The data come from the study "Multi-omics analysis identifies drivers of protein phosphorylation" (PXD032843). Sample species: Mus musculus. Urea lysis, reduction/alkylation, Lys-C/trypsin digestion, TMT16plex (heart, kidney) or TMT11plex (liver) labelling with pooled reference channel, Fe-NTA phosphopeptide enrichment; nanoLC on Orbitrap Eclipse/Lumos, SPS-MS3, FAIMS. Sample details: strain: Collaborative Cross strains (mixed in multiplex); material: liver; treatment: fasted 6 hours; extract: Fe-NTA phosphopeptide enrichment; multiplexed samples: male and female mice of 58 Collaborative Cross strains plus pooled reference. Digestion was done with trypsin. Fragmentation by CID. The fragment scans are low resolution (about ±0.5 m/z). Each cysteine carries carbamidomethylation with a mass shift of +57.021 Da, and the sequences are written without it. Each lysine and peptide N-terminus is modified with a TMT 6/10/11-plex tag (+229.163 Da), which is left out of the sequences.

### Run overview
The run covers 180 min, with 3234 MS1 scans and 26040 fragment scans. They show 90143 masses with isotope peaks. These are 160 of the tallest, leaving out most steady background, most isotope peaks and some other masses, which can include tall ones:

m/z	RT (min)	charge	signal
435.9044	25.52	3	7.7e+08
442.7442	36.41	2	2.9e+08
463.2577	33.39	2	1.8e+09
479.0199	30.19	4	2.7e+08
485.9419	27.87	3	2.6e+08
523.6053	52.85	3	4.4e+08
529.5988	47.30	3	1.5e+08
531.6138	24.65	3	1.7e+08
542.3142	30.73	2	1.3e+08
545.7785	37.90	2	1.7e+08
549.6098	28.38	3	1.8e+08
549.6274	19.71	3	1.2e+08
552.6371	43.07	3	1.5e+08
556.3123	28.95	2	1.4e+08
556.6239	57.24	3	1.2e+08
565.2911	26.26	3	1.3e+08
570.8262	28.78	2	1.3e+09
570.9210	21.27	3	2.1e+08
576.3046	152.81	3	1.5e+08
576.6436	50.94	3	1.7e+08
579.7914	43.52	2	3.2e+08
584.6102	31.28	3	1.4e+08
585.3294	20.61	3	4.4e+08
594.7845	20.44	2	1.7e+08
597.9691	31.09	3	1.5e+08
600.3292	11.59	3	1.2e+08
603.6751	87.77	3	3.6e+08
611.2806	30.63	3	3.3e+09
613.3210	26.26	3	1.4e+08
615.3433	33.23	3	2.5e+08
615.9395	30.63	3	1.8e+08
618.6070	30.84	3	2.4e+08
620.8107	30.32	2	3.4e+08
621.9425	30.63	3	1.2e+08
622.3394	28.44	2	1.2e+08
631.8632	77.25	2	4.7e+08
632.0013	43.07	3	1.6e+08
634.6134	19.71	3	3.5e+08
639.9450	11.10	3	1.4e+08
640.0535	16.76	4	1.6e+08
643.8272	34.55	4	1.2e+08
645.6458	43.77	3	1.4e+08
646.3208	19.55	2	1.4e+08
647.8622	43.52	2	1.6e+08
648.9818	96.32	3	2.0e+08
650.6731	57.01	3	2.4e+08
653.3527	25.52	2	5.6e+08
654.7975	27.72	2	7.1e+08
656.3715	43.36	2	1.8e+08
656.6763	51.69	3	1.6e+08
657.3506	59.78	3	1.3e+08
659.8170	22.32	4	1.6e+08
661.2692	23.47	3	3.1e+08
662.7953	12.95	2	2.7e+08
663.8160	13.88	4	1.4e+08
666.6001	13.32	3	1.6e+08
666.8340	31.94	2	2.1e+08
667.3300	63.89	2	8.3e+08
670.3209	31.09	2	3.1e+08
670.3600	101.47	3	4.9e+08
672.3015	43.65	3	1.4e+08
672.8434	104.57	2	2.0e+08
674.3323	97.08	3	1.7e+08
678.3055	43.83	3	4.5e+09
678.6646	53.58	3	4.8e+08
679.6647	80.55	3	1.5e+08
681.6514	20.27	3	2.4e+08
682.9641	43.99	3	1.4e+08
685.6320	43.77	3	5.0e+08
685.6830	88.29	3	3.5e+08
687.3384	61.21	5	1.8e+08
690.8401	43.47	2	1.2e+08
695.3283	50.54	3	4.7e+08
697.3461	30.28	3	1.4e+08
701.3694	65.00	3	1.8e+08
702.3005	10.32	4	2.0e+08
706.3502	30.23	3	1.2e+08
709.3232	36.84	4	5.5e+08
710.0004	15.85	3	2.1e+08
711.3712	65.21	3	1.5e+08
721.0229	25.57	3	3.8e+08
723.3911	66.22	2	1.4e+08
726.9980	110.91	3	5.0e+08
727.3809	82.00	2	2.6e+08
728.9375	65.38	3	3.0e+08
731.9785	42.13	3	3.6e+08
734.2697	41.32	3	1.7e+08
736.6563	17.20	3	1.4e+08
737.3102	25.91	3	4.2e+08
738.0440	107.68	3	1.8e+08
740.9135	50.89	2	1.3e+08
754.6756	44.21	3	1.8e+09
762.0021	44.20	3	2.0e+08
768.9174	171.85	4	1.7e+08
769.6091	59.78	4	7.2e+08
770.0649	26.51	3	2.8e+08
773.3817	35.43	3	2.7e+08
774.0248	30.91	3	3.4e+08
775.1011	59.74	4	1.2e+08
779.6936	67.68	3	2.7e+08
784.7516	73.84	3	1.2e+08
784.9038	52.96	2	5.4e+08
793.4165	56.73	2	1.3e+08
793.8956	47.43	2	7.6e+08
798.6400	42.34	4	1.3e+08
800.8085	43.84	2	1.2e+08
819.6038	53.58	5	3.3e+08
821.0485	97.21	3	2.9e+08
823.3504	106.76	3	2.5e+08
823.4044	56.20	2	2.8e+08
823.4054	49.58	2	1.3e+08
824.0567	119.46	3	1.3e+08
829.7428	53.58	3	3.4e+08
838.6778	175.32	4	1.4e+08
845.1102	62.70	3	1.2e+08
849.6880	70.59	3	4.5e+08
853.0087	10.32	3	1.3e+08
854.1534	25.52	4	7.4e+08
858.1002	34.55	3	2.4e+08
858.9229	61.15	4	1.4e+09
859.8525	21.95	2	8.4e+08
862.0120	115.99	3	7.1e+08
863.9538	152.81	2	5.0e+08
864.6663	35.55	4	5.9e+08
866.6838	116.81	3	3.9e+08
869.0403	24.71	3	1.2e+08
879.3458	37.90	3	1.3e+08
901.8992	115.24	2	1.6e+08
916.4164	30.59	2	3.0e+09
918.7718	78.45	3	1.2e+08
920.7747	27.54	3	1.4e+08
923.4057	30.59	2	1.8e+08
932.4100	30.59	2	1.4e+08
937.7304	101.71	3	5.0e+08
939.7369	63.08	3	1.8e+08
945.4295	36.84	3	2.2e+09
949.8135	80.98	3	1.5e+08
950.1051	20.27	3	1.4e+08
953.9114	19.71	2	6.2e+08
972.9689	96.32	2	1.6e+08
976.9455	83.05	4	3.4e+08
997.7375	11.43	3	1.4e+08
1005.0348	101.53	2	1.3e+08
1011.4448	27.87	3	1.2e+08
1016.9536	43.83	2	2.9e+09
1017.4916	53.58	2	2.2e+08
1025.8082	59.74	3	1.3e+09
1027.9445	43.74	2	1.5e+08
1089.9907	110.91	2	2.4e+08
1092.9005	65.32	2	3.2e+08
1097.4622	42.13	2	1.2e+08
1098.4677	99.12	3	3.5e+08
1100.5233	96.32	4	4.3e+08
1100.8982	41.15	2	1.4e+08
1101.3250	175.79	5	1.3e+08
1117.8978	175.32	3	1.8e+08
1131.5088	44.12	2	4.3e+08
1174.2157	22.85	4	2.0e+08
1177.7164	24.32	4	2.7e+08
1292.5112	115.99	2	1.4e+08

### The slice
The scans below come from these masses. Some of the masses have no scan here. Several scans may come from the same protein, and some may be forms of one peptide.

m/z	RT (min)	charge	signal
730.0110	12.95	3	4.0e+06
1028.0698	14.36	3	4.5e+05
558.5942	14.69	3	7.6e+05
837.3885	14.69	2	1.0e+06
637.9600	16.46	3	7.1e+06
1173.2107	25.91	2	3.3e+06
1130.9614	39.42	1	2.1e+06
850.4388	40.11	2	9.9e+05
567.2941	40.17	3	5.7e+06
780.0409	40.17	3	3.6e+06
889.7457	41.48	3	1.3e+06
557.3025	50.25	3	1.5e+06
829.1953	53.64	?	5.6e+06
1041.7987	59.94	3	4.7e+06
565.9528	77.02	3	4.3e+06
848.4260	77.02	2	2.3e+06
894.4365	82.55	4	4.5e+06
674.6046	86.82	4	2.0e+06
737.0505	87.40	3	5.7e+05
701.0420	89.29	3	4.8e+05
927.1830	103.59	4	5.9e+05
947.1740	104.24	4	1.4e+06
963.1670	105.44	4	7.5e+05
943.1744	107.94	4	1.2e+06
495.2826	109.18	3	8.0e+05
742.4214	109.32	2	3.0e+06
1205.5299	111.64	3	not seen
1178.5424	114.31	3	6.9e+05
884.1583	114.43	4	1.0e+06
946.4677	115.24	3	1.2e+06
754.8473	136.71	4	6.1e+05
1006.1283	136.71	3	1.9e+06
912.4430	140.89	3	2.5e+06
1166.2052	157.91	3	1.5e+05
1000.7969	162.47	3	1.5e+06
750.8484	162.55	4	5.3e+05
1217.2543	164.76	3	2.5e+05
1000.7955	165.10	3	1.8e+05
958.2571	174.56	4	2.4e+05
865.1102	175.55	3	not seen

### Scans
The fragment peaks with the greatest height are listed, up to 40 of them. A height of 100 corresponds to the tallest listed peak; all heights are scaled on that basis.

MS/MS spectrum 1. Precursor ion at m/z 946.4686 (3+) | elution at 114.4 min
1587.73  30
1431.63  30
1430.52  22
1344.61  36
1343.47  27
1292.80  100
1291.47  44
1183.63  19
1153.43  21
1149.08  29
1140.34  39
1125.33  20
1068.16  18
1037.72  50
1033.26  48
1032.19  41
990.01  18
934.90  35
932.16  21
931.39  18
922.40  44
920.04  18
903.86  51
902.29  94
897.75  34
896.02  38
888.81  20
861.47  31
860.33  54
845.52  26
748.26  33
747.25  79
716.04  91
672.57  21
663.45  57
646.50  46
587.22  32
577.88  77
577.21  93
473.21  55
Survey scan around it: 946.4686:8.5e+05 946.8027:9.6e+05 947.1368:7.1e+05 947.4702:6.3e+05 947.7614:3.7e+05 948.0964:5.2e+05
Assignments: 473.21 = y2 +PK, 587.22 = y3 +N, 747.25 = y4 +C, 860.33 = y5 +L, 1153.43 = y8 +PPV, 577.21 = y8^2, 903.86 = y14^2, 1343.47 = b11, 672.57 = b11^2, 1430.52 = b12 +S, 716.04 = b12^2, 663.45 = b11-H2O^2, 931.39 = b16-H2O^2 or b16-NH3^2, 748.26 = y4 M+1, 861.47 = y5 M+1
Candidate: SSGYFSSSPTLSSS[+79.9663]PPVLCNPK (confidence 0.75); or SSGYFSSSPTLSS[+79.9663]SPPVLCNPK (confidence 0.15)
Source protein: DEP domain-containing mTOR-interacting protein (Deptor, Q570Y9)

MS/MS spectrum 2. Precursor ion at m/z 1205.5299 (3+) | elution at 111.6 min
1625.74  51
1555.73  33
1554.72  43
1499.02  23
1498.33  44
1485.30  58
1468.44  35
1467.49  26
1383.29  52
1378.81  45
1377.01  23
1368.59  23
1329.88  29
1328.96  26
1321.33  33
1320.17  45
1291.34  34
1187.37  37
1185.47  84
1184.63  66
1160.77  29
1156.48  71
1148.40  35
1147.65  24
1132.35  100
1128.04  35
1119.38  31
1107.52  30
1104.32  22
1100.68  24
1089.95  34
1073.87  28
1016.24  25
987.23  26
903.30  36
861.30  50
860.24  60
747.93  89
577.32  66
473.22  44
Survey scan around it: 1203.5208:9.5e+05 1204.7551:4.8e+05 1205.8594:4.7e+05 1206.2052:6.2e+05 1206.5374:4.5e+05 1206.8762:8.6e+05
Assignments: 473.22 = y2 +PK, 860.24 = y5 +LCN, 577.32 = y8^2 +PPV, 747.93 = y11^2 +SS[+79.9663]S, 903.30 = y14^2 +PTL, 987.23 = y15^2 +S[+79.9663], 1073.87 = y17^2 +SS, 1147.65 = y18^2 +F, 1467.49 = b12, 1554.72 = b13 +S, 1104.32 = b19^2, 1187.37 = b20^2 +S[+79.9663], 1328.96 = b24-H3PO4^2, 1368.59 = b24-H2O^2, 1555.73 = b13 M+1
Candidate: SSMSSCGSSGYFSSS[+79.9663]PTLSS[+79.9663]SPPVLCNPK via the M+1 peak (confidence 0.20); or SSMSSCGSSGYFSSS[+79.9663]PTLSSS[+79.9663]PPVLCNPK via the M+1 peak (confidence 0.15); or SSMSSCGSSGYFSSS[+79.9663]PTLS[+79.9663]SSPPVLCNPK via the M+1 peak (confidence 0.15)
Source protein: DEP domain-containing mTOR-interacting protein (Deptor, Q570Y9), if the peptide is right

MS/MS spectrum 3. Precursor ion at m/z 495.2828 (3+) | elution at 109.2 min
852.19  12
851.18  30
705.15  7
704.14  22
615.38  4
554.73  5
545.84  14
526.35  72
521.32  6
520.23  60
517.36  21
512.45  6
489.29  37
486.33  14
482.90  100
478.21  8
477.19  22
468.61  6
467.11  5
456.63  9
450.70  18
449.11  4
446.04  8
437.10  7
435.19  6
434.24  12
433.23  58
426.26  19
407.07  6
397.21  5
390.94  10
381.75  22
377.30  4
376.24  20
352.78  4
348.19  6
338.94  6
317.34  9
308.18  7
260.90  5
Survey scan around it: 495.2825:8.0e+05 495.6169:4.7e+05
Assignments: 376.24 = y1 +K, 433.23 = y2 +G, 520.23 = y3 +S, 317.34 = y4^2 +L, 390.94 = y5^2 +F, 397.21 = b1 +S[+79.9663], 704.14 = b4 +PPI, 352.78 = b4^2, 426.26 = b5^2 +F, 482.90 = b6^2 +L, 526.35 = b7^2 +S, 554.73 = b8^2 +G, 615.38 = y4-H2O, 308.18 = y4-H2O^2, 381.75 = y5-H2O^2, 477.19 = b7-H3PO4^2, 517.36 = b7-H2O^2, 545.84 = b8-H2O^2, 489.29 = precursor-H2O^3, 434.24 = y2 M+1, 521.32 = y3 M+1, 705.15 = b4 M+1
Candidate: S[+79.9663]PPIFLSGK (confidence 0.99)
Source protein: General transcription factor II-I (Gtf2i, Q3UHU8)

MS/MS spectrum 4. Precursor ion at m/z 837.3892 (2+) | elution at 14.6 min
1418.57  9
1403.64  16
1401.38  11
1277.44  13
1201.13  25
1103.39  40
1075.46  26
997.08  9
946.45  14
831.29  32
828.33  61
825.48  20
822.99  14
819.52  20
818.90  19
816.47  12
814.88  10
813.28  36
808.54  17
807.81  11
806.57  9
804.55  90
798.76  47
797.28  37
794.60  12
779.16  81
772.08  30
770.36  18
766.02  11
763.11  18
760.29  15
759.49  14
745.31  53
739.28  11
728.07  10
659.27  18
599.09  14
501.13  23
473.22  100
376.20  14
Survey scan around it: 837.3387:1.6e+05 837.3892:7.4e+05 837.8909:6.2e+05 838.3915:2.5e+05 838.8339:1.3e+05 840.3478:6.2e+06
Assignments: 376.20 = y1 +K, 473.22 = y2 +P, 659.27 = y4 +GE, 760.29 = y5 +T, 831.29 = y6 +A, 946.45 = y7 +D, 1075.46 = y8 +E, 1277.44 = y10 +SD, 599.09 = b3 +S[+79.9663]SD, 728.07 = b4 +E, 501.13 = b3-H3PO4, 745.31 = b5-H3PO4, 1103.39 = b9-H3PO4, 828.33 = precursor-H2O^2
Candidate: S[+79.9663]SDEDATGEPK (confidence 0.85); or SS[+79.9663]DEDATGEPK (confidence 0.15)
Source protein: DNA-directed RNA polymerase III subunit RPC3 (Polr3c, Q9D483)

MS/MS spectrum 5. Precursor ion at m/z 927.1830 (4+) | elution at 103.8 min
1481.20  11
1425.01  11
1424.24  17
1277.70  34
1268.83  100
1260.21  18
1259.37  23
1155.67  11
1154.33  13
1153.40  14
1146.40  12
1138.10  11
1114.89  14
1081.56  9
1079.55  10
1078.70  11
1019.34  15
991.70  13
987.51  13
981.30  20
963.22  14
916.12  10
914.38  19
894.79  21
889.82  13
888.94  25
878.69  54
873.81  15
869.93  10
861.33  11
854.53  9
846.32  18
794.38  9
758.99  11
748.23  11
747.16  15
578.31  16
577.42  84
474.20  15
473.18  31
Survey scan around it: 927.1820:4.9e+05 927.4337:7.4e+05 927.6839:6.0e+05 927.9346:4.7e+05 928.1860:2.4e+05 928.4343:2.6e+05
Assignments: 747.16 = y4, 1153.40 = y8, 577.42 = y8^2, 794.38 = b5, 1146.40 = b19^2, 473.18 = y2 or b2, 1154.33 = y8 M+1
Candidate: RSSM[+15.9949]SSCGSSGYFSSS[+79.9663]PTLSSSPPVLCNPK (confidence 0.20); or RSSM[+15.9949]SSCGSSGYFSSSPTLSSS[+79.9663]PPVLCNPK (confidence 0.10); or RSSM[+15.9949]SSCGSSGYFS[+79.9663]SSPTLSSSPPVLCNPK (confidence 0.05)
Source protein: DEP domain-containing mTOR-interacting protein (Deptor, Q570Y9), if the peptide is right

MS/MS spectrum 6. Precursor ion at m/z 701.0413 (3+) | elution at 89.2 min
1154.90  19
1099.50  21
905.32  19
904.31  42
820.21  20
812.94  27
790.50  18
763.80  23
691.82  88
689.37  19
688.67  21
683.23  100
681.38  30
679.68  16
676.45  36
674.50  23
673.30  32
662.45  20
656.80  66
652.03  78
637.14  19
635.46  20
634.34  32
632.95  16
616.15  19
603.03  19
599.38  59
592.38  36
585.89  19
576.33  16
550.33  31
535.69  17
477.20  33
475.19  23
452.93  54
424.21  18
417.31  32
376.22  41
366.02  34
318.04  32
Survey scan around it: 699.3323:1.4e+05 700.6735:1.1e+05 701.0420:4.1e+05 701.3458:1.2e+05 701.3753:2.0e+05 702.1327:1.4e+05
Assignments: 376.22 = y1 +K, 477.20 = y2 +T, 576.33 = y3 +V, 820.21 = y5 +ED, 599.38 = y8^2 +PS[+79.9663]L, 424.21 = b2 +GH, 417.31 = b6^2, 904.31 = b7 +A, 452.93 = b7^2, 812.94 = b13^2, 1099.50 = y8-H3PO4, 585.89 = y9-H3PO4^2, 535.69 = b9-H3PO4^2, 656.80 = b11-H3PO4^2, 550.33 = y8-H3PO4^2 or y7^2, 592.38 = b4 or b10-H3PO4^2, 763.80 = b13-H3PO4^2 or b12^2, 905.32 = b7 M+1
Candidate: GHPALQAPS[+79.9663]LEDVTK (confidence 0.99)
Source protein: Rho guanine nucleotide exchange factor 17 (Arhgef17, Q80U35)

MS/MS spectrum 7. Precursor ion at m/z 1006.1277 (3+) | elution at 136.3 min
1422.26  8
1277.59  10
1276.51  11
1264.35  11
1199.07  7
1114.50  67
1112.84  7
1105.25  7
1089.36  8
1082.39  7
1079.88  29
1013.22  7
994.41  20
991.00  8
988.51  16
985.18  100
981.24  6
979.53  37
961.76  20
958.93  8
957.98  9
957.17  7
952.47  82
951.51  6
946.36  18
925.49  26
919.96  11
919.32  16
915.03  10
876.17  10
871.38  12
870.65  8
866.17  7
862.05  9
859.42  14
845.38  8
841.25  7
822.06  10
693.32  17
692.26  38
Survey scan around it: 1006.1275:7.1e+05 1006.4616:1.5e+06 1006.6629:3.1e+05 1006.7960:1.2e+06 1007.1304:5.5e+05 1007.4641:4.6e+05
Assignments: 692.26 = y5, 859.42 = y6 +S[+79.9663], 870.65 = y14^2, 1264.35 = y21^2, 845.38 = b5, 1276.51 = b9, 1079.88 = b17^2, 841.25 = y6-H2O, 876.17 = y7-H3PO4, 957.17 = y7-NH3, 822.06 = y14-H3PO4^2 or y13^2, 1114.50 = y9-H3PO4 or b18-H3PO4^2, 693.32 = y5 M+1, 1277.59 = b9 M+1
Candidate: LM[+15.9949]ELLNETSPSSQETHDS[+79.9663]PFCLR (confidence 0.90)
Source protein: DEP domain-containing mTOR-interacting protein (Deptor, Q570Y9)

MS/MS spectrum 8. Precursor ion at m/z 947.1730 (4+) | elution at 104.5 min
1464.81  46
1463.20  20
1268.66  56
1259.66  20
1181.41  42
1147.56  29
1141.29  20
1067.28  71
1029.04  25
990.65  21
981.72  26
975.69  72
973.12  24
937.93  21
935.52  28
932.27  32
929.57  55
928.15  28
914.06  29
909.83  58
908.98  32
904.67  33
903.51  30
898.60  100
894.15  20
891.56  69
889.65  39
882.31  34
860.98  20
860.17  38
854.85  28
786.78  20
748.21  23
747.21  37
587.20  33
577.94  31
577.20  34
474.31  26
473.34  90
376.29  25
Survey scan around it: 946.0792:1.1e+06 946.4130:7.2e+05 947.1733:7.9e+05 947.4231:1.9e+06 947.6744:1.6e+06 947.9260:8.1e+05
Assignments: no assignments
Candidate: unknown

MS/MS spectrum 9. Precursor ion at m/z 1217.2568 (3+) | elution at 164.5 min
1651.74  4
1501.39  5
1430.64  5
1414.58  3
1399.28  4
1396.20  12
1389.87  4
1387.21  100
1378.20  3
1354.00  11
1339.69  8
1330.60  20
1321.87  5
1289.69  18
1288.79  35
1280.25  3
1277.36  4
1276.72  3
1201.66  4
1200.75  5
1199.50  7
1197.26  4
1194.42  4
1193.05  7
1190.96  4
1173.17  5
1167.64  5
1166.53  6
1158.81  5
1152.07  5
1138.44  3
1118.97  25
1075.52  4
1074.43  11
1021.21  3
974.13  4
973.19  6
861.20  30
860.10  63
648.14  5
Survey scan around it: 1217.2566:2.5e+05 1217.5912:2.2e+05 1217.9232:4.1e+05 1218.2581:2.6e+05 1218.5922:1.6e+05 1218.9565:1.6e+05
Assignments: 648.14 = y5, 860.10 = y7 +PD, 973.19 = y8 +I, 1074.43 = y9 +T, 1173.17 = y10 +V, 1414.58 = y12 +IQ, 1021.21 = b7, 1651.74 = b14, 1118.97 = b19^2, 1288.79 = b22^2 +IQV, 1396.20 = b24^2 +TI, 1138.44 = b9-H3PO4, 1330.60 = b23-H2O^2 or b23-NH3^2, 861.20 = y7 M+1, 974.13 = y8 M+1, 1075.52 = y9 M+1
Candidate: INSS[+79.9663]PNVNTTASGVEDLNIIQVTIPDDDNER (confidence 0.55); or INS[+79.9663]SPNVNTTASGVEDLNIIQVTIPDDDNER (confidence 0.15); or INSSPNVNTTAS[+79.9663]GVEDLNIIQVTIPDDDNER (confidence 0.10)
Source protein: General transcription factor II-I (Gtf2i, Q3UHU8), if the peptide is right

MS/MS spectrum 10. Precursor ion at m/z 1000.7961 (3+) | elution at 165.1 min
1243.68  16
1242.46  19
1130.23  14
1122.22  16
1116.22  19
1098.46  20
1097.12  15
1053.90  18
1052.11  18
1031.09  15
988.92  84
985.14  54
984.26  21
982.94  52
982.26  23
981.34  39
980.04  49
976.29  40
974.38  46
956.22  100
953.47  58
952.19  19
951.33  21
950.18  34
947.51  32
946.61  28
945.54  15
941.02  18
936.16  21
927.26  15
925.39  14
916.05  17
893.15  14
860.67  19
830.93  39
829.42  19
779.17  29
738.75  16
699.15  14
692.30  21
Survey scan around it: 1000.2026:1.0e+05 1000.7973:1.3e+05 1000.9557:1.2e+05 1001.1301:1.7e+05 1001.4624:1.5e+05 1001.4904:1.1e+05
Assignments: 692.30 = y5, 779.17 = y6 +S, 738.75 = y12^2, 830.93 = y14^2 +PS, 829.42 = b5, 1053.90 = b16^2, 916.05 = y16-H3PO4^2, 925.39 = b6-H2O, 1242.46 = b9-H3PO4, 976.29 = b15-H2O^2
Candidate: LMELLNETS[+79.9663]PSSQETHDSPFCLR (confidence 0.70); or LMELLNET[+79.9663]SPSSQETHDSPFCLR (confidence 0.15)
Source protein: DEP domain-containing mTOR-interacting protein (Deptor, Q570Y9)

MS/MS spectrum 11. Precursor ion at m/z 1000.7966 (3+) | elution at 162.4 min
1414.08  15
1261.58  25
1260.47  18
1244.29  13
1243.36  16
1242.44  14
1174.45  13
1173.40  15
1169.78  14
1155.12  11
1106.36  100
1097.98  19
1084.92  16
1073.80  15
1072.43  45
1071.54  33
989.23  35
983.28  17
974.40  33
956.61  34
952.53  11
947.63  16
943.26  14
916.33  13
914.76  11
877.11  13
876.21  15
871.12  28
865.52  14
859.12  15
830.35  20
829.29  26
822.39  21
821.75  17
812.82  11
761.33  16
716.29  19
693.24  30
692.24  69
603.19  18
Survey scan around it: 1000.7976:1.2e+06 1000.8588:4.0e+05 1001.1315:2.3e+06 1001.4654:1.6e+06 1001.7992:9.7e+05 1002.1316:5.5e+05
Relative to scan 7, this peptide measures about 15.99 Da lighter. The peaks in common include scan 7's y5, y6 and y14^2. Moved by the same mass, divided by the ion's charge: scan 7's b5 to 829.29, b9 to 1260.47, b17^2 to 1071.54.
Assignments: 692.24 = y5, 859.12 = y6 +S[+79.9663], 974.40 = y7 +D, 822.39 = y13^2, 871.12 = y14^2 +P, 914.76 = y15^2 +S, 603.19 = b3 +LME, 716.29 = b4 +L, 829.29 = b5 +L, 1072.43 = b7 +NE, 1173.40 = b8 +T, 1260.47 = b9 +S, 1071.54 = b17^2, 1155.12 = b18^2 +S[+79.9663], 1414.08 = b22^2, 761.33 = y6-H3PO4, 876.21 = y7-H3PO4, 1243.36 = y10-H3PO4, 865.52 = y15-H3PO4^2, 1242.44 = b9-H2O, 1106.36 = b18-H3PO4^2, 693.24 = y5 M+1, 1174.45 = b8 M+1, 1244.29 = y10-H3PO4 M+1
Candidate: LMELLNETSPSSQETHDS[+79.9663]PFCLR (confidence 0.98)
Source protein: DEP domain-containing mTOR-interacting protein (Deptor, Q570Y9)

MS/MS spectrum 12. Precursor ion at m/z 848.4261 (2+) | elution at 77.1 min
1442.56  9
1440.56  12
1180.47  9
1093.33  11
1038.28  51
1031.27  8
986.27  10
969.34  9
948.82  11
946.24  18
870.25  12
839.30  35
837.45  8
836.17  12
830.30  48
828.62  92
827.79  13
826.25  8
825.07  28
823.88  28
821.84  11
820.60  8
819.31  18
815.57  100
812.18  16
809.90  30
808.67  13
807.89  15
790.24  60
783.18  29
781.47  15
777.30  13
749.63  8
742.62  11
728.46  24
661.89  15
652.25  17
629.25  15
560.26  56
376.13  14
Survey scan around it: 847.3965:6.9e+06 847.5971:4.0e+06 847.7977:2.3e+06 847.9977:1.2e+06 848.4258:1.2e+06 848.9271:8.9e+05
Assignments: 376.13 = y1 +K, 560.26 = y3 +PS, 652.25 = b4, 783.18 = b5 +M, 870.25 = b6 +S, 969.34 = b7 +V, 629.25 = y4-H3PO4, 728.46 = y5-H3PO4, 1093.33 = y8-H3PO4, 1180.47 = y9-H3PO4, 1038.28 = b8-H3PO4, 839.30 = precursor-H2O^2
Candidate: STSFMSVS[+79.9663]PSK (confidence 0.99)
Source protein: DEP domain-containing mTOR-interacting protein (Deptor, Q570Y9)

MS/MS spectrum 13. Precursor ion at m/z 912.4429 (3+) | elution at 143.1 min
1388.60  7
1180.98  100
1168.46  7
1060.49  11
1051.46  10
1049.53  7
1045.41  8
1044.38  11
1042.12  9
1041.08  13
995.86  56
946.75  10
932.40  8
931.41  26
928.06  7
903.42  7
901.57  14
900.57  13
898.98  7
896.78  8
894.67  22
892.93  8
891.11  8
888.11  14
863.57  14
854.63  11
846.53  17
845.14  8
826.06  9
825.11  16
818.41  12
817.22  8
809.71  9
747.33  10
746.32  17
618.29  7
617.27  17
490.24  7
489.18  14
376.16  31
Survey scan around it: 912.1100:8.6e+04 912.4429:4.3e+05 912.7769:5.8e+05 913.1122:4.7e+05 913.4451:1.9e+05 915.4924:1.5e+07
Assignments: 376.16 = y1 +K, 489.18 = y2 +L, 617.27 = y3 +Q, 746.32 = y4 +E, 817.22 = y5 +A, 931.41 = y6 +N, 1044.38 = y7 +L, 825.11 = b5, 846.53 = b13^2, 995.86 = b16^2 +LNA, 1180.98 = b19^2 +EQL, 896.78 = y14-NH3^2 or y14-H2O^2, 946.75 = b16-H3PO4^2 or y15-H2O^2, 618.29 = y3 M+1, 747.33 = y4 M+1, 826.06 = b5 M+1, 932.40 = y6 M+1, 1045.41 = y7 M+1
Candidate: S[+79.9663]AEDLTDGSYDDILNAEQLK (confidence 0.50); or SAEDLTDGS[+79.9663]YDDILNAEQLK (confidence 0.20); or SAEDLTDGSY[+79.9663]DDILNAEQLK (confidence 0.10); or SAEDLT[+79.9663]DGSYDDILNAEQLK (confidence 0.05)
Source protein: Armadillo repeat-containing protein 10 (Armc10, Q9D0L7)

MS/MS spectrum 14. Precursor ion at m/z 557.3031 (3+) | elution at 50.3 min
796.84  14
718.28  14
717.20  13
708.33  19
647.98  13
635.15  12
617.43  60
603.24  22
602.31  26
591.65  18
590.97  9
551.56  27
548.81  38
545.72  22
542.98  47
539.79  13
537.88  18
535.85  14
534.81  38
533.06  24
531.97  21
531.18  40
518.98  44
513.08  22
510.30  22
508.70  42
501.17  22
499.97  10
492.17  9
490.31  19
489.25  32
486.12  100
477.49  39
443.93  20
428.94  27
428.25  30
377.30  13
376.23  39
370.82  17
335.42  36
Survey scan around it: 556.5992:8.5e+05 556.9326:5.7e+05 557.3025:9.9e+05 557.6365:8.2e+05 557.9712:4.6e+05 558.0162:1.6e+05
Assignments: 376.23 = y1 +K, 489.25 = y2 +I, 602.31 = y3 +L, 717.20 = y4 +D, 542.98 = y7^2 +T[+79.9663]AD, 477.49 = b6^2, 534.81 = b7^2 +D, 647.98 = b9^2 +LI, 335.42 = b4-H3PO4^2, 370.82 = b5-H3PO4^2, 428.25 = b6-H3PO4^2, 486.12 = b7-H3PO4^2, 551.56 = precursor-H2O^3, 377.30 = y1 M+1
Candidate: REAT[+79.9663]ADDLIK (confidence 0.99)
Source protein: DNA damage-binding protein 1 (Ddb1, Q3U1J4)

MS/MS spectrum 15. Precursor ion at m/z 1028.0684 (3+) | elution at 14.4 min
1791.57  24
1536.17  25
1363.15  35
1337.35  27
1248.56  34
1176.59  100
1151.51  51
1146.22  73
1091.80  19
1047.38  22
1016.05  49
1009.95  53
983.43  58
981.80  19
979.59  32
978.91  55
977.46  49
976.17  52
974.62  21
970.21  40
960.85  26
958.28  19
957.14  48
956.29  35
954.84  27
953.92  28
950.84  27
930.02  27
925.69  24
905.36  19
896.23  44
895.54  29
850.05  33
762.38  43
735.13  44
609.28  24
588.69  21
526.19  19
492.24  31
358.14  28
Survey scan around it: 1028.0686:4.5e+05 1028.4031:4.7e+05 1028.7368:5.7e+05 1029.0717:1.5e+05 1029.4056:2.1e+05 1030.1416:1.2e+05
Assignments: 492.24 = y4, 735.13 = y7 +GGE, 850.05 = y8 +D, 1151.51 = y11 +EGD, 1337.35 = y13 +GE, 762.38 = y15^2 +GE, 953.92 = y18^2 +SS[+79.9663]E, 1363.15 = y26^2, 358.14 = b1 +Q, 526.19 = b3 +PA, 905.36 = b6 +T[+79.9663]PT, 976.17 = b7 +A, 1047.38 = b8 +A, 1176.59 = b9 +E, 588.69 = b9^2, 609.28 = b4-H3PO4, 981.80 = b17-H3PO4^2
Candidate: QPAT[+79.9663]PTAAESS[+79.9663]EGEGEEGDDGGETESR (confidence 0.65); or QPAT[+79.9663]PTAAES[+79.9663]SEGEGEEGDDGGETESR (confidence 0.30)
Source protein: ATPase WRNIP1 (Wrnip1, Q91XU0)

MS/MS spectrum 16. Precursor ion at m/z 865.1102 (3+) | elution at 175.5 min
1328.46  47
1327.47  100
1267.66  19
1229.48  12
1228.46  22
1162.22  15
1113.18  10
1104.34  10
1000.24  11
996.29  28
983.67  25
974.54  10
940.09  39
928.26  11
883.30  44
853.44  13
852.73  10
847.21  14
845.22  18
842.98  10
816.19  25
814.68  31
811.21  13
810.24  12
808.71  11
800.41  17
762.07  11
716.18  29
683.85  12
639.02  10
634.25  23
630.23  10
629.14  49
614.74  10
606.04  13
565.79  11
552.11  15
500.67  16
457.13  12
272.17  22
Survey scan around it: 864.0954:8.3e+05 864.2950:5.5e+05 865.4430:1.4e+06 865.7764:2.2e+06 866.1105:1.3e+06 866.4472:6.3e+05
Assignments: 272.17 = y2 +PR, 457.13 = y4 +GQ, 634.25 = y12^2, 683.85 = y13^2 +V, 716.18 = b4, 1000.24 = b7 +GNI, 1228.46 = b9 +LD, 1327.47 = b10 +V, 883.30 = b14^2, 940.09 = b15^2 +I, 983.67 = b16^2 +S, 810.24 = y8-H2O, 811.21 = y8-NH3, 974.54 = b16-H2O^2, 1328.46 = b10 M+1
Candidate: TAS[+79.9663]FGNILDVPEIVISGNGQPR (confidence 0.70); or T[+79.9663]ASFGNILDVPEIVISGNGQPR (confidence 0.20)
Source protein: Mitogen-activated protein kinase kinase kinase 7 (Map3k7, Q923A8)

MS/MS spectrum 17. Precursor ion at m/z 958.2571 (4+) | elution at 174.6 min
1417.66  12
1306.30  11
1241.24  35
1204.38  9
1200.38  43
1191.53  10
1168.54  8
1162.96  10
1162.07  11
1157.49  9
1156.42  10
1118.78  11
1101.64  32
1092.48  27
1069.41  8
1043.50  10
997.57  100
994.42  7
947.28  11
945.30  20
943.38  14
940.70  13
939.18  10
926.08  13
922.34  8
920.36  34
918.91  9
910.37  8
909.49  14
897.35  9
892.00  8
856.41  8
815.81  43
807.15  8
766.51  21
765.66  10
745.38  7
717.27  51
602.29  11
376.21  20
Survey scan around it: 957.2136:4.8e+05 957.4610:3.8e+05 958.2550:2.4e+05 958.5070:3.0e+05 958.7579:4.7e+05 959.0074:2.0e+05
Assignments: 997.57 = y9, 745.38 = y15^2, 1200.38 = y24^2, 815.81 = b13^2, 1417.66 = b26^2, 1043.50 = y21-H2O^2, 1162.07 = b20-H2O^2, 717.27 = b12-H3PO4^2 or y14^2
Candidate: HASVPATFT[+79.9663]PIVVPEPAMSVGPPVAAPEPVGFPVR (confidence 0.35); or HAS[+79.9663]VPATFTPIVVPEPAMSVGPPVAAPEPVGFPVR (confidence 0.15); or HASVPAT[+79.9663]FTPIVVPEPAMSVGPPVAAPEPVGFPVR (confidence 0.05)
Source protein: Rho guanine nucleotide exchange factor 17 (Arhgef17, Q80U35), if the peptide is right

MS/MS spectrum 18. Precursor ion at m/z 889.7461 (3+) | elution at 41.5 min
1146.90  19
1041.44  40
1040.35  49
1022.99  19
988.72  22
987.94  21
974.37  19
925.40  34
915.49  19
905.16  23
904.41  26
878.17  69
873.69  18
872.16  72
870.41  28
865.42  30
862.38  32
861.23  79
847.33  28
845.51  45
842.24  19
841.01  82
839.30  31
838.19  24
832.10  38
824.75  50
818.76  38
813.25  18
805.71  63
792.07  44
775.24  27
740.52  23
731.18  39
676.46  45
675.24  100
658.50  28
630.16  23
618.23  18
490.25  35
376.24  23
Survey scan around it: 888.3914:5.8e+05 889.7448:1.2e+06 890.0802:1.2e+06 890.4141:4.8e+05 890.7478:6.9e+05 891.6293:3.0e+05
Assignments: 376.24 = y1 +K, 490.25 = y2 +N, 618.23 = y3 +Q, 675.24 = y4 +G, 838.19 = y5 +Y, 925.40 = y6 +S, 1040.35 = y7 +D, 904.41 = y14^2, 630.16 = b4, 731.18 = b5 +T, 872.16 = b14^2, 915.49 = b15^2 +S, 1146.90 = b19^2, 658.50 = b11-H3PO4^2, 987.94 = b16-H2O^2, 847.33 = y13-NH3^2 or y13-H2O^2, 1041.44 = y7 M+1
Candidate: ANSQTEPDS[+79.9663]SSTLDSYGQNK (confidence 0.30); or ANSQTEPDSS[+79.9663]STLDSYGQNK (confidence 0.25); or ANSQTEPDSSS[+79.9663]TLDSYGQNK (confidence 0.20); or ANSQTEPDSSST[+79.9663]LDSYGQNK (confidence 0.15)
Source protein: Solute carrier family 2, facilitated glucose transporter member 9 (Slc2a9, Q3T9X0)

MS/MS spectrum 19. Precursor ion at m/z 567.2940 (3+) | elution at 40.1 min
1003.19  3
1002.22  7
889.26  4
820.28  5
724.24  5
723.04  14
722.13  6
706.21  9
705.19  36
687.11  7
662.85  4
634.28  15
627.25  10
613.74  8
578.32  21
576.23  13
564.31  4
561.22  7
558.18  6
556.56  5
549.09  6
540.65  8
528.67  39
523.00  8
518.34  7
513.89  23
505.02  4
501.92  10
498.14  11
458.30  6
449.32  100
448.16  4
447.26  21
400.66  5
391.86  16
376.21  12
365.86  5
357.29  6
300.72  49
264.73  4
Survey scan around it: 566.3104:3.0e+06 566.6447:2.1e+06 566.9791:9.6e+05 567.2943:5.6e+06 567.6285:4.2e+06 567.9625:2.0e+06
Assignments: 376.21 = y1 +K, 447.26 = y2 +A, 576.23 = y3 +E, 705.19 = y4 +E, 820.28 = y5 +D, 300.72 = b3^2 +RVD, 357.29 = b4^2 +L, 498.14 = b6^2 +S[+79.9663]D, 627.25 = b8^2 +EE, 662.85 = b9^2 +A, 558.18 = y3-H2O, 889.26 = y6-H3PO4, 501.92 = y7-H3PO4^2, 391.86 = b5-H3PO4^2, 449.32 = b6-H3PO4^2, 513.89 = b7-H3PO4^2, 578.32 = b8-H3PO4^2, 613.74 = b9-H3PO4^2, 448.16 = y2 M+1, 706.21 = y4 M+1
Candidate: RVDLS[+79.9663]DEEAK (confidence 0.99)
Source protein: DNA polymerase delta subunit 3 (Pold3, Q9EQ28)

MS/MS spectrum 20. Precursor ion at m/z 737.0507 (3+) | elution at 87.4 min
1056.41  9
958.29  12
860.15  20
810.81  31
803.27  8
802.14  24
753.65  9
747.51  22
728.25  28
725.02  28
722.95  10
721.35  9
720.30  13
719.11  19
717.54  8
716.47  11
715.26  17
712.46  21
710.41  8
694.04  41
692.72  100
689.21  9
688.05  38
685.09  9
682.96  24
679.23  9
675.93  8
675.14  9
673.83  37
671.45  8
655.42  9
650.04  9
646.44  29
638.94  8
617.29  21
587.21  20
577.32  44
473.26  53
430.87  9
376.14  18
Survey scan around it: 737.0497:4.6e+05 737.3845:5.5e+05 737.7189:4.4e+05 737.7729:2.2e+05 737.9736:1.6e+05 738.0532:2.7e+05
Assignments: 376.14 = y1 +K, 473.26 = y2 +P, 587.21 = y3 +N, 430.87 = y5^2 +LC, 715.26 = b5, 802.14 = b6 +S, 675.14 = b11^2, 655.42 = y10-H3PO4^2, 958.29 = b8-H3PO4, 682.96 = b12-H3PO4^2, 722.95 = b12-H2O^2, 577.32 = y8^2 or b9^2, 747.51 = y4 or y11^2, 1056.41 = y7 or b8, 803.27 = b6 M+1
Candidate: SSPTLSSS[+79.9663]PPVLCNPK (confidence 0.75); or SSPTLSS[+79.9663]SPPVLCNPK (confidence 0.15)
Source protein: DEP domain-containing mTOR-interacting protein (Deptor, Q570Y9)

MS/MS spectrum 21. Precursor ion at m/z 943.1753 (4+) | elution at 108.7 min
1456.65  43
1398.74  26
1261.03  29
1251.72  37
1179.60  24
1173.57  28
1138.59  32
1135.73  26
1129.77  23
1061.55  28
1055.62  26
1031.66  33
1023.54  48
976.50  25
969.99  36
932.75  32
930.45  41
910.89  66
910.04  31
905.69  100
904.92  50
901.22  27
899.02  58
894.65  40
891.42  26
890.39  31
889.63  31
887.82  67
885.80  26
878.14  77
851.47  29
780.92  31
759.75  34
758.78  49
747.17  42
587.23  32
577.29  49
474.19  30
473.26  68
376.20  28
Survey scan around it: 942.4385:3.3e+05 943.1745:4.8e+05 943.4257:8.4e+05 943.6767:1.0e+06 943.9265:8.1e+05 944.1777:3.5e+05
Assignments: no assignments
Candidate: unknown

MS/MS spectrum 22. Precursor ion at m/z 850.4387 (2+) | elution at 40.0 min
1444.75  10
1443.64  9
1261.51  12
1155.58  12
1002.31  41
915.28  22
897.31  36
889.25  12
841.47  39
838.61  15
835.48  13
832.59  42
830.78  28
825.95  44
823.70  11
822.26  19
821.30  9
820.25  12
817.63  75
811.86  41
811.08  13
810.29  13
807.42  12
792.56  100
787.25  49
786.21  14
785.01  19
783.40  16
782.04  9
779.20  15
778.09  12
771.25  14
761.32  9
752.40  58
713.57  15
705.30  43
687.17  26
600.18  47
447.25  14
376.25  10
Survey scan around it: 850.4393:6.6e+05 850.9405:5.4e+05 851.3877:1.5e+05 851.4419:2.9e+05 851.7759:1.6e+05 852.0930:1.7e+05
The same neutral mass as scan 19, in a different charge state and at about the same time. Shared peaks include scan 19's y1, y2, y4 and y5.
Assignments: 376.25 = y1 +K, 447.25 = y2 +A, 705.30 = y4 +EE, 820.25 = y5 +D, 600.18 = b3 +RVD, 713.57 = b4 +L, 889.25 = y6-H3PO4, 1002.31 = y7-H3PO4, 897.31 = b6-H3PO4, 1155.58 = b8-H3PO4, 841.47 = precursor-H2O^2
Candidate: RVDLS[+79.9663]DEEAK (confidence 0.99)
Source protein: DNA polymerase delta subunit 3 (Pold3, Q9EQ28)

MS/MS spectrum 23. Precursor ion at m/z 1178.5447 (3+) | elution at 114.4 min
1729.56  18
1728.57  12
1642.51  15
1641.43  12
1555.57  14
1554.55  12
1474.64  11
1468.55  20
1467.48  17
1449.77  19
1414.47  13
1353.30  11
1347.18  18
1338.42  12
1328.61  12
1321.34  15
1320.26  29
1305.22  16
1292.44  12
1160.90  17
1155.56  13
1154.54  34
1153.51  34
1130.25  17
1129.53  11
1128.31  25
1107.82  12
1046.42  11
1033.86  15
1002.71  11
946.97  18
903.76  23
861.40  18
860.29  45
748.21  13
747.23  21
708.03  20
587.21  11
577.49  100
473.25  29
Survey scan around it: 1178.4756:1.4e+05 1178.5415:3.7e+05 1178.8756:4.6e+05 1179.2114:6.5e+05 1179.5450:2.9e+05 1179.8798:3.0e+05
Assignments: 473.25 = y2 +PK, 587.21 = y3 +N, 747.23 = y4 +C, 860.29 = y5 +L, 1153.51 = y8 +PPV, 577.49 = y8^2, 1414.47 = y11 +SSS, 708.03 = y11^2, 946.97 = y15^2, 1033.86 = y17^2 +SS, 1107.82 = y18^2 +F, 1320.26 = b11, 1467.48 = b12 +F, 1554.55 = b13 +S, 1641.43 = b14 +S, 1328.61 = b24-H2O^2, 1292.44 = a11, 748.21 = y4 M+1, 861.40 = y5 M+1, 1321.34 = b11 M+1, 1555.57 = b13 M+1, 1642.51 = b14 M+1
Candidate: SSMSSCGSSGYFSSS[+79.9663]PTLSSSPPVLCNPK (confidence 0.25); or SSMSSCGSSGYFSSSPTLSSS[+79.9663]PPVLCNPK (confidence 0.15); or SSMSSCGSSGYFSSSPTLS[+79.9663]SSPPVLCNPK (confidence 0.15); or SSMSSCGSSGYFSSSPTLSS[+79.9663]SPPVLCNPK (confidence 0.10)
Source protein: DEP domain-containing mTOR-interacting protein (Deptor, Q570Y9), if the peptide is right

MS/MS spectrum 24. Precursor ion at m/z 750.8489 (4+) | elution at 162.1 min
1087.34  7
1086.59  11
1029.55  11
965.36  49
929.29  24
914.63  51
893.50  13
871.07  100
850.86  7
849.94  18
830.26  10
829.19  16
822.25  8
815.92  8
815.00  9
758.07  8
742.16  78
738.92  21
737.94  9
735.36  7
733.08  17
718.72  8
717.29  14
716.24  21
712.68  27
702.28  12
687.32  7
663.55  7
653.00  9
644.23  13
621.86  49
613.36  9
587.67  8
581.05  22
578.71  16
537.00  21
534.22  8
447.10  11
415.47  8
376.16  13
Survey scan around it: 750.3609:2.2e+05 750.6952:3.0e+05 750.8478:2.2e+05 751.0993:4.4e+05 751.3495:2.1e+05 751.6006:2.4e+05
Same neutral mass as scan 11, in a different charge state and at about the same time. The peaks in common include scan 11's b4, y14^2 and y15^2.
Assignments: 735.36 = y11^2, 871.07 = y14^2 +PSS, 581.05 = y14^3, 914.63 = y15^2 +S, 965.36 = y16^2 +T, 1029.55 = y17^2 +E, 1086.59 = y18^2 +N, 716.24 = b4, 415.47 = b5^2 +L, 822.25 = y13^2 or y14-H3PO4^2
Candidate: LMELLNETSPSSQETHDS[+79.9663]PFCLR (confidence 0.75); or LMELLNETS[+79.9663]PSSQETHDSPFCLR (confidence 0.05)
Source protein: DEP domain-containing mTOR-interacting protein (Deptor, Q570Y9)

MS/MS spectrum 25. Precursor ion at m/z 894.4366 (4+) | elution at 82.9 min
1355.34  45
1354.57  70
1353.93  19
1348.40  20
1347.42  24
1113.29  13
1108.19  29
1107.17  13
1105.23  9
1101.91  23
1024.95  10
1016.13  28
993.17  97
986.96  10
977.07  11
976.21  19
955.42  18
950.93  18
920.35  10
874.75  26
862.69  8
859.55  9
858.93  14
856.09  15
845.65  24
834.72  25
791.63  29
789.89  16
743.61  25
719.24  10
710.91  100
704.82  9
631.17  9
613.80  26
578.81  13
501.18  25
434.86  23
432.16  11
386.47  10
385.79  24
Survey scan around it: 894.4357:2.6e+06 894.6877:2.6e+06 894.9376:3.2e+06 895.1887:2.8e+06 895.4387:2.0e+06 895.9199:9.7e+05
Assignments: 719.24 = y6, 1347.42 = y12, 950.93 = y17^2, 1113.29 = y20^2 +PVE, 1354.57 = y25^2, 955.42 = y26^3 +R, 993.17 = y27^3 +L, 432.16 = b2 +SD, 743.61 = b18^3, 501.18 = b3-H3PO4, 385.79 = b5-H3PO4^2, 710.91 = b18-H3PO4^3, 1348.40 = y12 M+1
Candidate: SDS[+79.9663]LRPALNSPVERPSPDLEEGEASVQTER (confidence 0.50); or SDSLRPALNS[+79.9663]PVERPSPDLEEGEASVQTER (confidence 0.20); or SDSLRPALNSPVERPS[+79.9663]PDLEEGEASVQTER (confidence 0.10); or S[+79.9663]DSLRPALNSPVERPSPDLEEGEASVQTER (confidence 0.05)
Source protein: E3 ubiquitin-protein ligase AMFR (Amfr, Q9R049)

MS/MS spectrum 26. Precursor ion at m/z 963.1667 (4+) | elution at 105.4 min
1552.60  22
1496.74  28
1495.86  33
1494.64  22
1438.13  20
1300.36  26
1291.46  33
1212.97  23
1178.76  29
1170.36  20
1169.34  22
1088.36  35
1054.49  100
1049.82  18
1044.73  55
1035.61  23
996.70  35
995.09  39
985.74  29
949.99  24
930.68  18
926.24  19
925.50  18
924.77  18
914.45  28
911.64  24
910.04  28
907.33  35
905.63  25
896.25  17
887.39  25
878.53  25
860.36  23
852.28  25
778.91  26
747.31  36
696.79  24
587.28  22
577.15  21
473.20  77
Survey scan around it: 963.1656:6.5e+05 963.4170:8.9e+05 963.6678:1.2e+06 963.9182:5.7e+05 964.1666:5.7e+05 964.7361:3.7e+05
Assignments: 587.28 = y3 +NPK, 747.31 = y4 +C, 860.36 = y5 +L, 577.15 = y8^2 +PPV, 1494.64 = y11 +SSS[+79.9663], 778.91 = b12^2, 852.28 = b13^2 +F, 896.25 = b14^2 +S, 1178.76 = b19^2, 1495.86 = b25^2, 1552.60 = b26^2 +L, 1088.36 = b7-NH3, 1169.34 = b19-H2O^2, 1212.97 = b20-H2O^2, 473.20 = y2 or b2
Candidate: RSSMSS[+79.9663]CGSSGYFSSS[+79.9663]PTLSSS[+79.9663]PPVLCNPK (confidence 0.15); or RSSMS[+79.9663]SCGSSGYFSS[+79.9663]SPTLSSS[+79.9663]PPVLCNPK (confidence 0.10); or RSS[+79.9663]MSSCGSSGYFSS[+79.9663]SPTLSSS[+79.9663]PPVLCNPK (confidence 0.10); or RS[+79.9663]SMSSCGSSGYFSS[+79.9663]SPTLSSS[+79.9663]PPVLCNPK (confidence 0.10)
Source protein: DEP domain-containing mTOR-interacting protein (Deptor, Q570Y9), if the peptide is right

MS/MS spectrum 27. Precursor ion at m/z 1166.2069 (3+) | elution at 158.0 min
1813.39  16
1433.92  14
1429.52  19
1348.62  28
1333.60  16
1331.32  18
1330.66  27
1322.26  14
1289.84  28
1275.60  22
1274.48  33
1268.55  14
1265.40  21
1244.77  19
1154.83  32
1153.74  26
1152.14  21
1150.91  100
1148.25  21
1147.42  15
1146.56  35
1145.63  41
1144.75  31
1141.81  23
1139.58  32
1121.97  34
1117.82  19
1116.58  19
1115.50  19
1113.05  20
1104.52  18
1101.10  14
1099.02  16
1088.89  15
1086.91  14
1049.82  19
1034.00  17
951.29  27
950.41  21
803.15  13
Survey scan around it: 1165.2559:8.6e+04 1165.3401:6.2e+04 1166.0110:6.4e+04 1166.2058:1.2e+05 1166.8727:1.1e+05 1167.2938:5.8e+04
Assignments: 950.41 = y5, 1049.82 = y6 +V, 1115.50 = y15^2, 1139.58 = b9, 1268.55 = b10 +E, 1274.48 = b20^2, 1429.52 = b22^2 or y22-H3PO4^2
Candidate: HSSADNLANEM[+15.9949]TYITET[+79.9663]EDVFYTYK (confidence 0.20); or HSSADNLANEM[+15.9949]TYIT[+79.9663]ETEDVFYTYK (confidence 0.15); or HSSADNLANEM[+15.9949]T[+79.9663]YITETEDVFYTYK (confidence 0.10); or HS[+79.9663]SADNLANEM[+15.9949]TYITETEDVFYTYK (confidence 0.05)
Source protein: Tyrosine-protein phosphatase non-receptor type 3 (Ptpn3, A2ALK8), if the peptide is right

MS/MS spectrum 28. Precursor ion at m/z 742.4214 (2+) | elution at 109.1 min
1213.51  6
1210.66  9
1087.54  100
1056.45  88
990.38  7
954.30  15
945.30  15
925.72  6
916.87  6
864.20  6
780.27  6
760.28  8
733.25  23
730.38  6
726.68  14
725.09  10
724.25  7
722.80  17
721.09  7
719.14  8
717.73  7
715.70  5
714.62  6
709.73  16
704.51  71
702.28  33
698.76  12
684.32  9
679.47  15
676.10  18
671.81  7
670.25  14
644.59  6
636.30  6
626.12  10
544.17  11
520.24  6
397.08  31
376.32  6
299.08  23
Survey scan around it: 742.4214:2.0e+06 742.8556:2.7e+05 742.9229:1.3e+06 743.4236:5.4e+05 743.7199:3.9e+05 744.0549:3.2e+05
The same neutral mass as scan 3, at another charge and at about the same time. Shared peaks include that scan's b1, b4, y1 and y3.
Assignments: 376.32 = y1 +K, 520.24 = y3 +SG, 780.27 = y5 +FL, 990.38 = y7 +PI, 1087.54 = y8 +P, 544.17 = y8^2, 397.08 = b1 +S[+79.9663], 704.51 = b4 +PPI, 733.25 = precursor-H2O^2
Candidate: S[+79.9663]PPIFLSGK (confidence 0.95)
Source protein: General transcription factor II-I (Gtf2i, Q3UHU8)

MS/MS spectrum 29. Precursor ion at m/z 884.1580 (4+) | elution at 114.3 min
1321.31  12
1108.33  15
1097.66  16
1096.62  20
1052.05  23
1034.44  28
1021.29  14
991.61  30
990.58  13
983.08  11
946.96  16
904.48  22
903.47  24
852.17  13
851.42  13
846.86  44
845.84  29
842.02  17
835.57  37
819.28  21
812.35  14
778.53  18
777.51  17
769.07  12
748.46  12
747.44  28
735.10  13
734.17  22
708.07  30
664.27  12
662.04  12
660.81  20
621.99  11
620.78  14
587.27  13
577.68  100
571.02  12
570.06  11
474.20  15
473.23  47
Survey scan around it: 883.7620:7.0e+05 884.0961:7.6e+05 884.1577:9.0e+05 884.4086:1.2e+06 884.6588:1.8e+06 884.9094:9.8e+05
Assignments: 473.23 = y2 +PK, 587.27 = y3 +N, 747.44 = y4 +C, 577.68 = y8^2, 708.07 = y11^2 +SSS, 946.96 = y15^2, 990.58 = y16^2 +S, 1034.44 = y17^2 +S, 851.42 = b6-H2O, 812.35 = b14-H2O^2, 474.20 = y2 M+1, 748.46 = y4 M+1
Candidate: SSMSSCGSSGYFSSS[+79.9663]PTLSSSPPVLCNPK (confidence 0.20); or SSMSSCGSSGYFSSSPTLS[+79.9663]SSPPVLCNPK (confidence 0.10); or SSMSSCGSSGYFS[+79.9663]SSPTLSSSPPVLCNPK (confidence 0.10); or SSMSSCGSSGYFSSSPT[+79.9663]LSSSPPVLCNPK (confidence 0.10)
Source protein: DEP domain-containing mTOR-interacting protein (Deptor, Q570Y9), if the peptide is right

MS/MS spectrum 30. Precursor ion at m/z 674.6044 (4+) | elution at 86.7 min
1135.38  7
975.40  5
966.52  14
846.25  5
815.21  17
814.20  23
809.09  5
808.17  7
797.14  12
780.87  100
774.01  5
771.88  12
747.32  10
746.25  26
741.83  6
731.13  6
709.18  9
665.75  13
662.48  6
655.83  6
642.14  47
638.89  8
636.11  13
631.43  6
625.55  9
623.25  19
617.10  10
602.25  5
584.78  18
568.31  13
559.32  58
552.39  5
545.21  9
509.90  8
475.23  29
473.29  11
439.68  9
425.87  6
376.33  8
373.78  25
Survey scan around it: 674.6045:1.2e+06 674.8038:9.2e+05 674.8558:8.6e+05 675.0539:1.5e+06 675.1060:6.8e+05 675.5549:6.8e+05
Assignments: 376.33 = y1 +K, 746.25 = y5, 373.78 = y5^2, 780.87 = y14^2, 631.43 = y4-H2O, 771.88 = y14-H2O^2, 747.32 = y5 M+1
Candidate: TVGT[+79.9663]PIASVPGSTNTGTVPGSEK (confidence 0.55); or T[+79.9663]VGTPIASVPGSTNTGTVPGSEK (confidence 0.05)
Source protein: 26S proteasome non-ATPase regulatory subunit 1 (Psmd1, Q3TXS7), if the peptide is right

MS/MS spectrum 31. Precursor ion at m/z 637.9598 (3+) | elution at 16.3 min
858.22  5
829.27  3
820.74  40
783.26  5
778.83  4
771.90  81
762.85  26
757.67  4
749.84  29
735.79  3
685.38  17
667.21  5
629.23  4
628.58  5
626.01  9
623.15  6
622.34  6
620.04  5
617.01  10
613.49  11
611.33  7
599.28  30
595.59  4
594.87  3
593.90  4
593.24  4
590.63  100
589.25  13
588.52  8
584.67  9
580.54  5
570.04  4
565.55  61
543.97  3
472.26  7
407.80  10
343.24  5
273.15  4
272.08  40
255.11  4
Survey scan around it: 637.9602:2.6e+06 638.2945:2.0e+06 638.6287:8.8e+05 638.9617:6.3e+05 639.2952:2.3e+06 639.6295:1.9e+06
Assignments: 272.08 = y2 +PR, 685.38 = y5 +RQE, 407.80 = y6^2 +E, 783.26 = b5, 255.11 = y2-NH3, 771.90 = b12-H3PO4^2, 565.55 = y9^2 or b9-H3PO4^2, 820.74 = b12^2 or b13-H3PO4^2
Candidate: LGTS[+79.9663]DGEEERQEPR (confidence 0.60); or LGT[+79.9663]SDGEEERQEPR (confidence 0.35)
Source protein: tRNA methyltransferase 10 homolog A (Trmt10a, Q8C1Z8)

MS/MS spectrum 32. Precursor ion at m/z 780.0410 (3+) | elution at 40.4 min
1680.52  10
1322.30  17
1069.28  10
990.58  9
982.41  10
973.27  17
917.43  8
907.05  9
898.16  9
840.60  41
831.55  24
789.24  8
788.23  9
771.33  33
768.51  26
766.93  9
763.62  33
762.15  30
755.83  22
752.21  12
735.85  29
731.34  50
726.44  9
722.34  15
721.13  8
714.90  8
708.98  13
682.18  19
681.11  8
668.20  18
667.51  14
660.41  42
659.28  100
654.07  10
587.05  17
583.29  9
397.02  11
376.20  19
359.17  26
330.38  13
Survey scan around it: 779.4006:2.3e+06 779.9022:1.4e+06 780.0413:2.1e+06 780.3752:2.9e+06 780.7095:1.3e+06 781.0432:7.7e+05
Assignments: 376.20 = y1 +K, 659.28 = y4 +PSV, 330.38 = y4^2, 788.23 = y5 +E, 917.43 = y6 +E, 587.05 = y9^2 +PAS, 990.58 = y16^2, 359.17 = b1 +E, 681.11 = b4 +PPQ, 898.16 = b6 +GC, 840.60 = b13^2, 771.33 = y5-NH3, 752.21 = y12-H3PO4^2, 583.29 = b9-H3PO4^2, 766.93 = b12-H2O^2, 831.55 = b13-H2O^2, 668.20 = b10^2 or y10-H2O^2, 660.41 = y4 M+1
Candidate: EPPQGCST[+79.9663]PASEEPSVK (confidence 0.65); or EPPQGCS[+79.9663]TPASEEPSVK (confidence 0.30)
Source protein: UPF0688 protein C1orf174 homolog (Q80WR5)

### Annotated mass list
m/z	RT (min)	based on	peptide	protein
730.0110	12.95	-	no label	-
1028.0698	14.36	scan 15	QPAT[+79.9663]PTAAESS[+79.9663]EGEGEEGDDGGETESR (site uncertain)	Wrnip1
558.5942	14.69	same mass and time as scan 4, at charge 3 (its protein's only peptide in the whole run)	S[+79.9663]SDEDATGEPK (site uncertain)	Polr3c (rests on one peptide)
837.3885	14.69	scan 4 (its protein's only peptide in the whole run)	S[+79.9663]SDEDATGEPK (site uncertain)	Polr3c (rests on one peptide)
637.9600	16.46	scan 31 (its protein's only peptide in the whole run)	LGTS[+79.9663]DGEEERQEPR (site uncertain)	Trmt10a (rests on one peptide)
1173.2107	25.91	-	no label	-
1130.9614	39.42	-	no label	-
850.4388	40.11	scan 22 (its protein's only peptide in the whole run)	RVDLS[+79.9663]DEEAK	Pold3 (rests on one peptide)
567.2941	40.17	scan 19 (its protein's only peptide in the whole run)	RVDLS[+79.9663]DEEAK	Pold3 (rests on one peptide)
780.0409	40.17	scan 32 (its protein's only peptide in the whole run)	EPPQGCST[+79.9663]PASEEPSVK (site uncertain)	UPF0688 protein C1orf174 homolog (Q80WR5) (rests on one peptide)
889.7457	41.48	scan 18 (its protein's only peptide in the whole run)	ANSQTEPDS[+79.9663]SSTLDSYGQNK (site uncertain)	Slc2a9 (rests on one peptide)
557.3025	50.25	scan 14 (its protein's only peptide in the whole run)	REAT[+79.9663]ADDLIK	Ddb1 (rests on one peptide)
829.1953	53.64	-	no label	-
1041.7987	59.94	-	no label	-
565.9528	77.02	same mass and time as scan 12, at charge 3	STSFMSVS[+79.9663]PSK	Deptor
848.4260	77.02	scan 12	STSFMSVS[+79.9663]PSK	Deptor
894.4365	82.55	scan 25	SDS[+79.9663]LRPALNSPVERPSPDLEEGEASVQTER (site uncertain)	Amfr
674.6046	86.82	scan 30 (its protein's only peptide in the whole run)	TVGT[+79.9663]PIASVPGSTNTGTVPGSEK (uncertain)	Psmd1, if the peptide is right (rests on one peptide)
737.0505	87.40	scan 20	SSPTLSSS[+79.9663]PPVLCNPK (site uncertain)	Deptor
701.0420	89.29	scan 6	GHPALQAPS[+79.9663]LEDVTK	Arhgef17
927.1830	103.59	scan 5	RSSM[+15.9949]SSCGSSGYFSSS[+79.9663]PTLSSSPPVLCNPK (only a guess)	Deptor, if the peptide is right
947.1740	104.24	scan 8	no label	-
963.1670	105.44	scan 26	RSSMSS[+79.9663]CGSSGYFSSS[+79.9663]PTLSSS[+79.9663]PPVLCNPK (only a guess)	Deptor, if the peptide is right
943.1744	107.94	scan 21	no label	-
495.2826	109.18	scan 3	S[+79.9663]PPIFLSGK	Gtf2i
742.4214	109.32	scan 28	S[+79.9663]PPIFLSGK	Gtf2i
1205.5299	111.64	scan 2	SSMSSCGSSGYFSSS[+79.9663]PTLSS[+79.9663]SPPVLCNPK via the M+1 peak (only a guess)	Deptor, if the peptide is right
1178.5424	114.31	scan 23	SSMSSCGSSGYFSSS[+79.9663]PTLSSSPPVLCNPK (only a guess)	Deptor, if the peptide is right
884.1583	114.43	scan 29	SSMSSCGSSGYFSSS[+79.9663]PTLSSSPPVLCNPK (only a guess)	Deptor, if the peptide is right
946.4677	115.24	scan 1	SSGYFSSSPTLSSS[+79.9663]PPVLCNPK (site uncertain)	Deptor
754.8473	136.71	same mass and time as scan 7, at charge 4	LM[+15.9949]ELLNETSPSSQETHDS[+79.9663]PFCLR	Deptor
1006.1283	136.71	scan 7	LM[+15.9949]ELLNETSPSSQETHDS[+79.9663]PFCLR	Deptor
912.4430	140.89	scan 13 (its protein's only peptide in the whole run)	S[+79.9663]AEDLTDGSYDDILNAEQLK (site uncertain)	Armc10 (rests on one peptide)
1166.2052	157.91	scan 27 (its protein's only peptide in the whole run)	HSSADNLANEM[+15.9949]TYITET[+79.9663]EDVFYTYK (only a guess)	Ptpn3, if the peptide is right (rests on one peptide)
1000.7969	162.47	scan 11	LMELLNETSPSSQETHDS[+79.9663]PFCLR	Deptor
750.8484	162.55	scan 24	LMELLNETSPSSQETHDS[+79.9663]PFCLR (site uncertain)	Deptor
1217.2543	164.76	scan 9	INSS[+79.9663]PNVNTTASGVEDLNIIQVTIPDDDNER (uncertain)	Gtf2i, if the peptide is right
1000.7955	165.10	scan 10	LMELLNETS[+79.9663]PSSQETHDSPFCLR (site uncertain)	Deptor
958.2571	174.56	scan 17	HASVPATFT[+79.9663]PIVVPEPAMSVGPPVAAPEPVGFPVR (only a guess)	Arhgef17, if the peptide is right
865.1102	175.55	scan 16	TAS[+79.9663]FGNILDVPEIVISGNGQPR (site uncertain)	Map3k7

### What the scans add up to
- Scans 1, 7, 10, 11, 12, 20 and 24: 4 peptides of DEP domain-containing mTOR-interacting protein (Deptor, Q570Y9). These scans cover residues 227-249, 258-268 and 286-307 of its 409 residues. Scans 2, 5, 23, 26 and 29 may belong here too.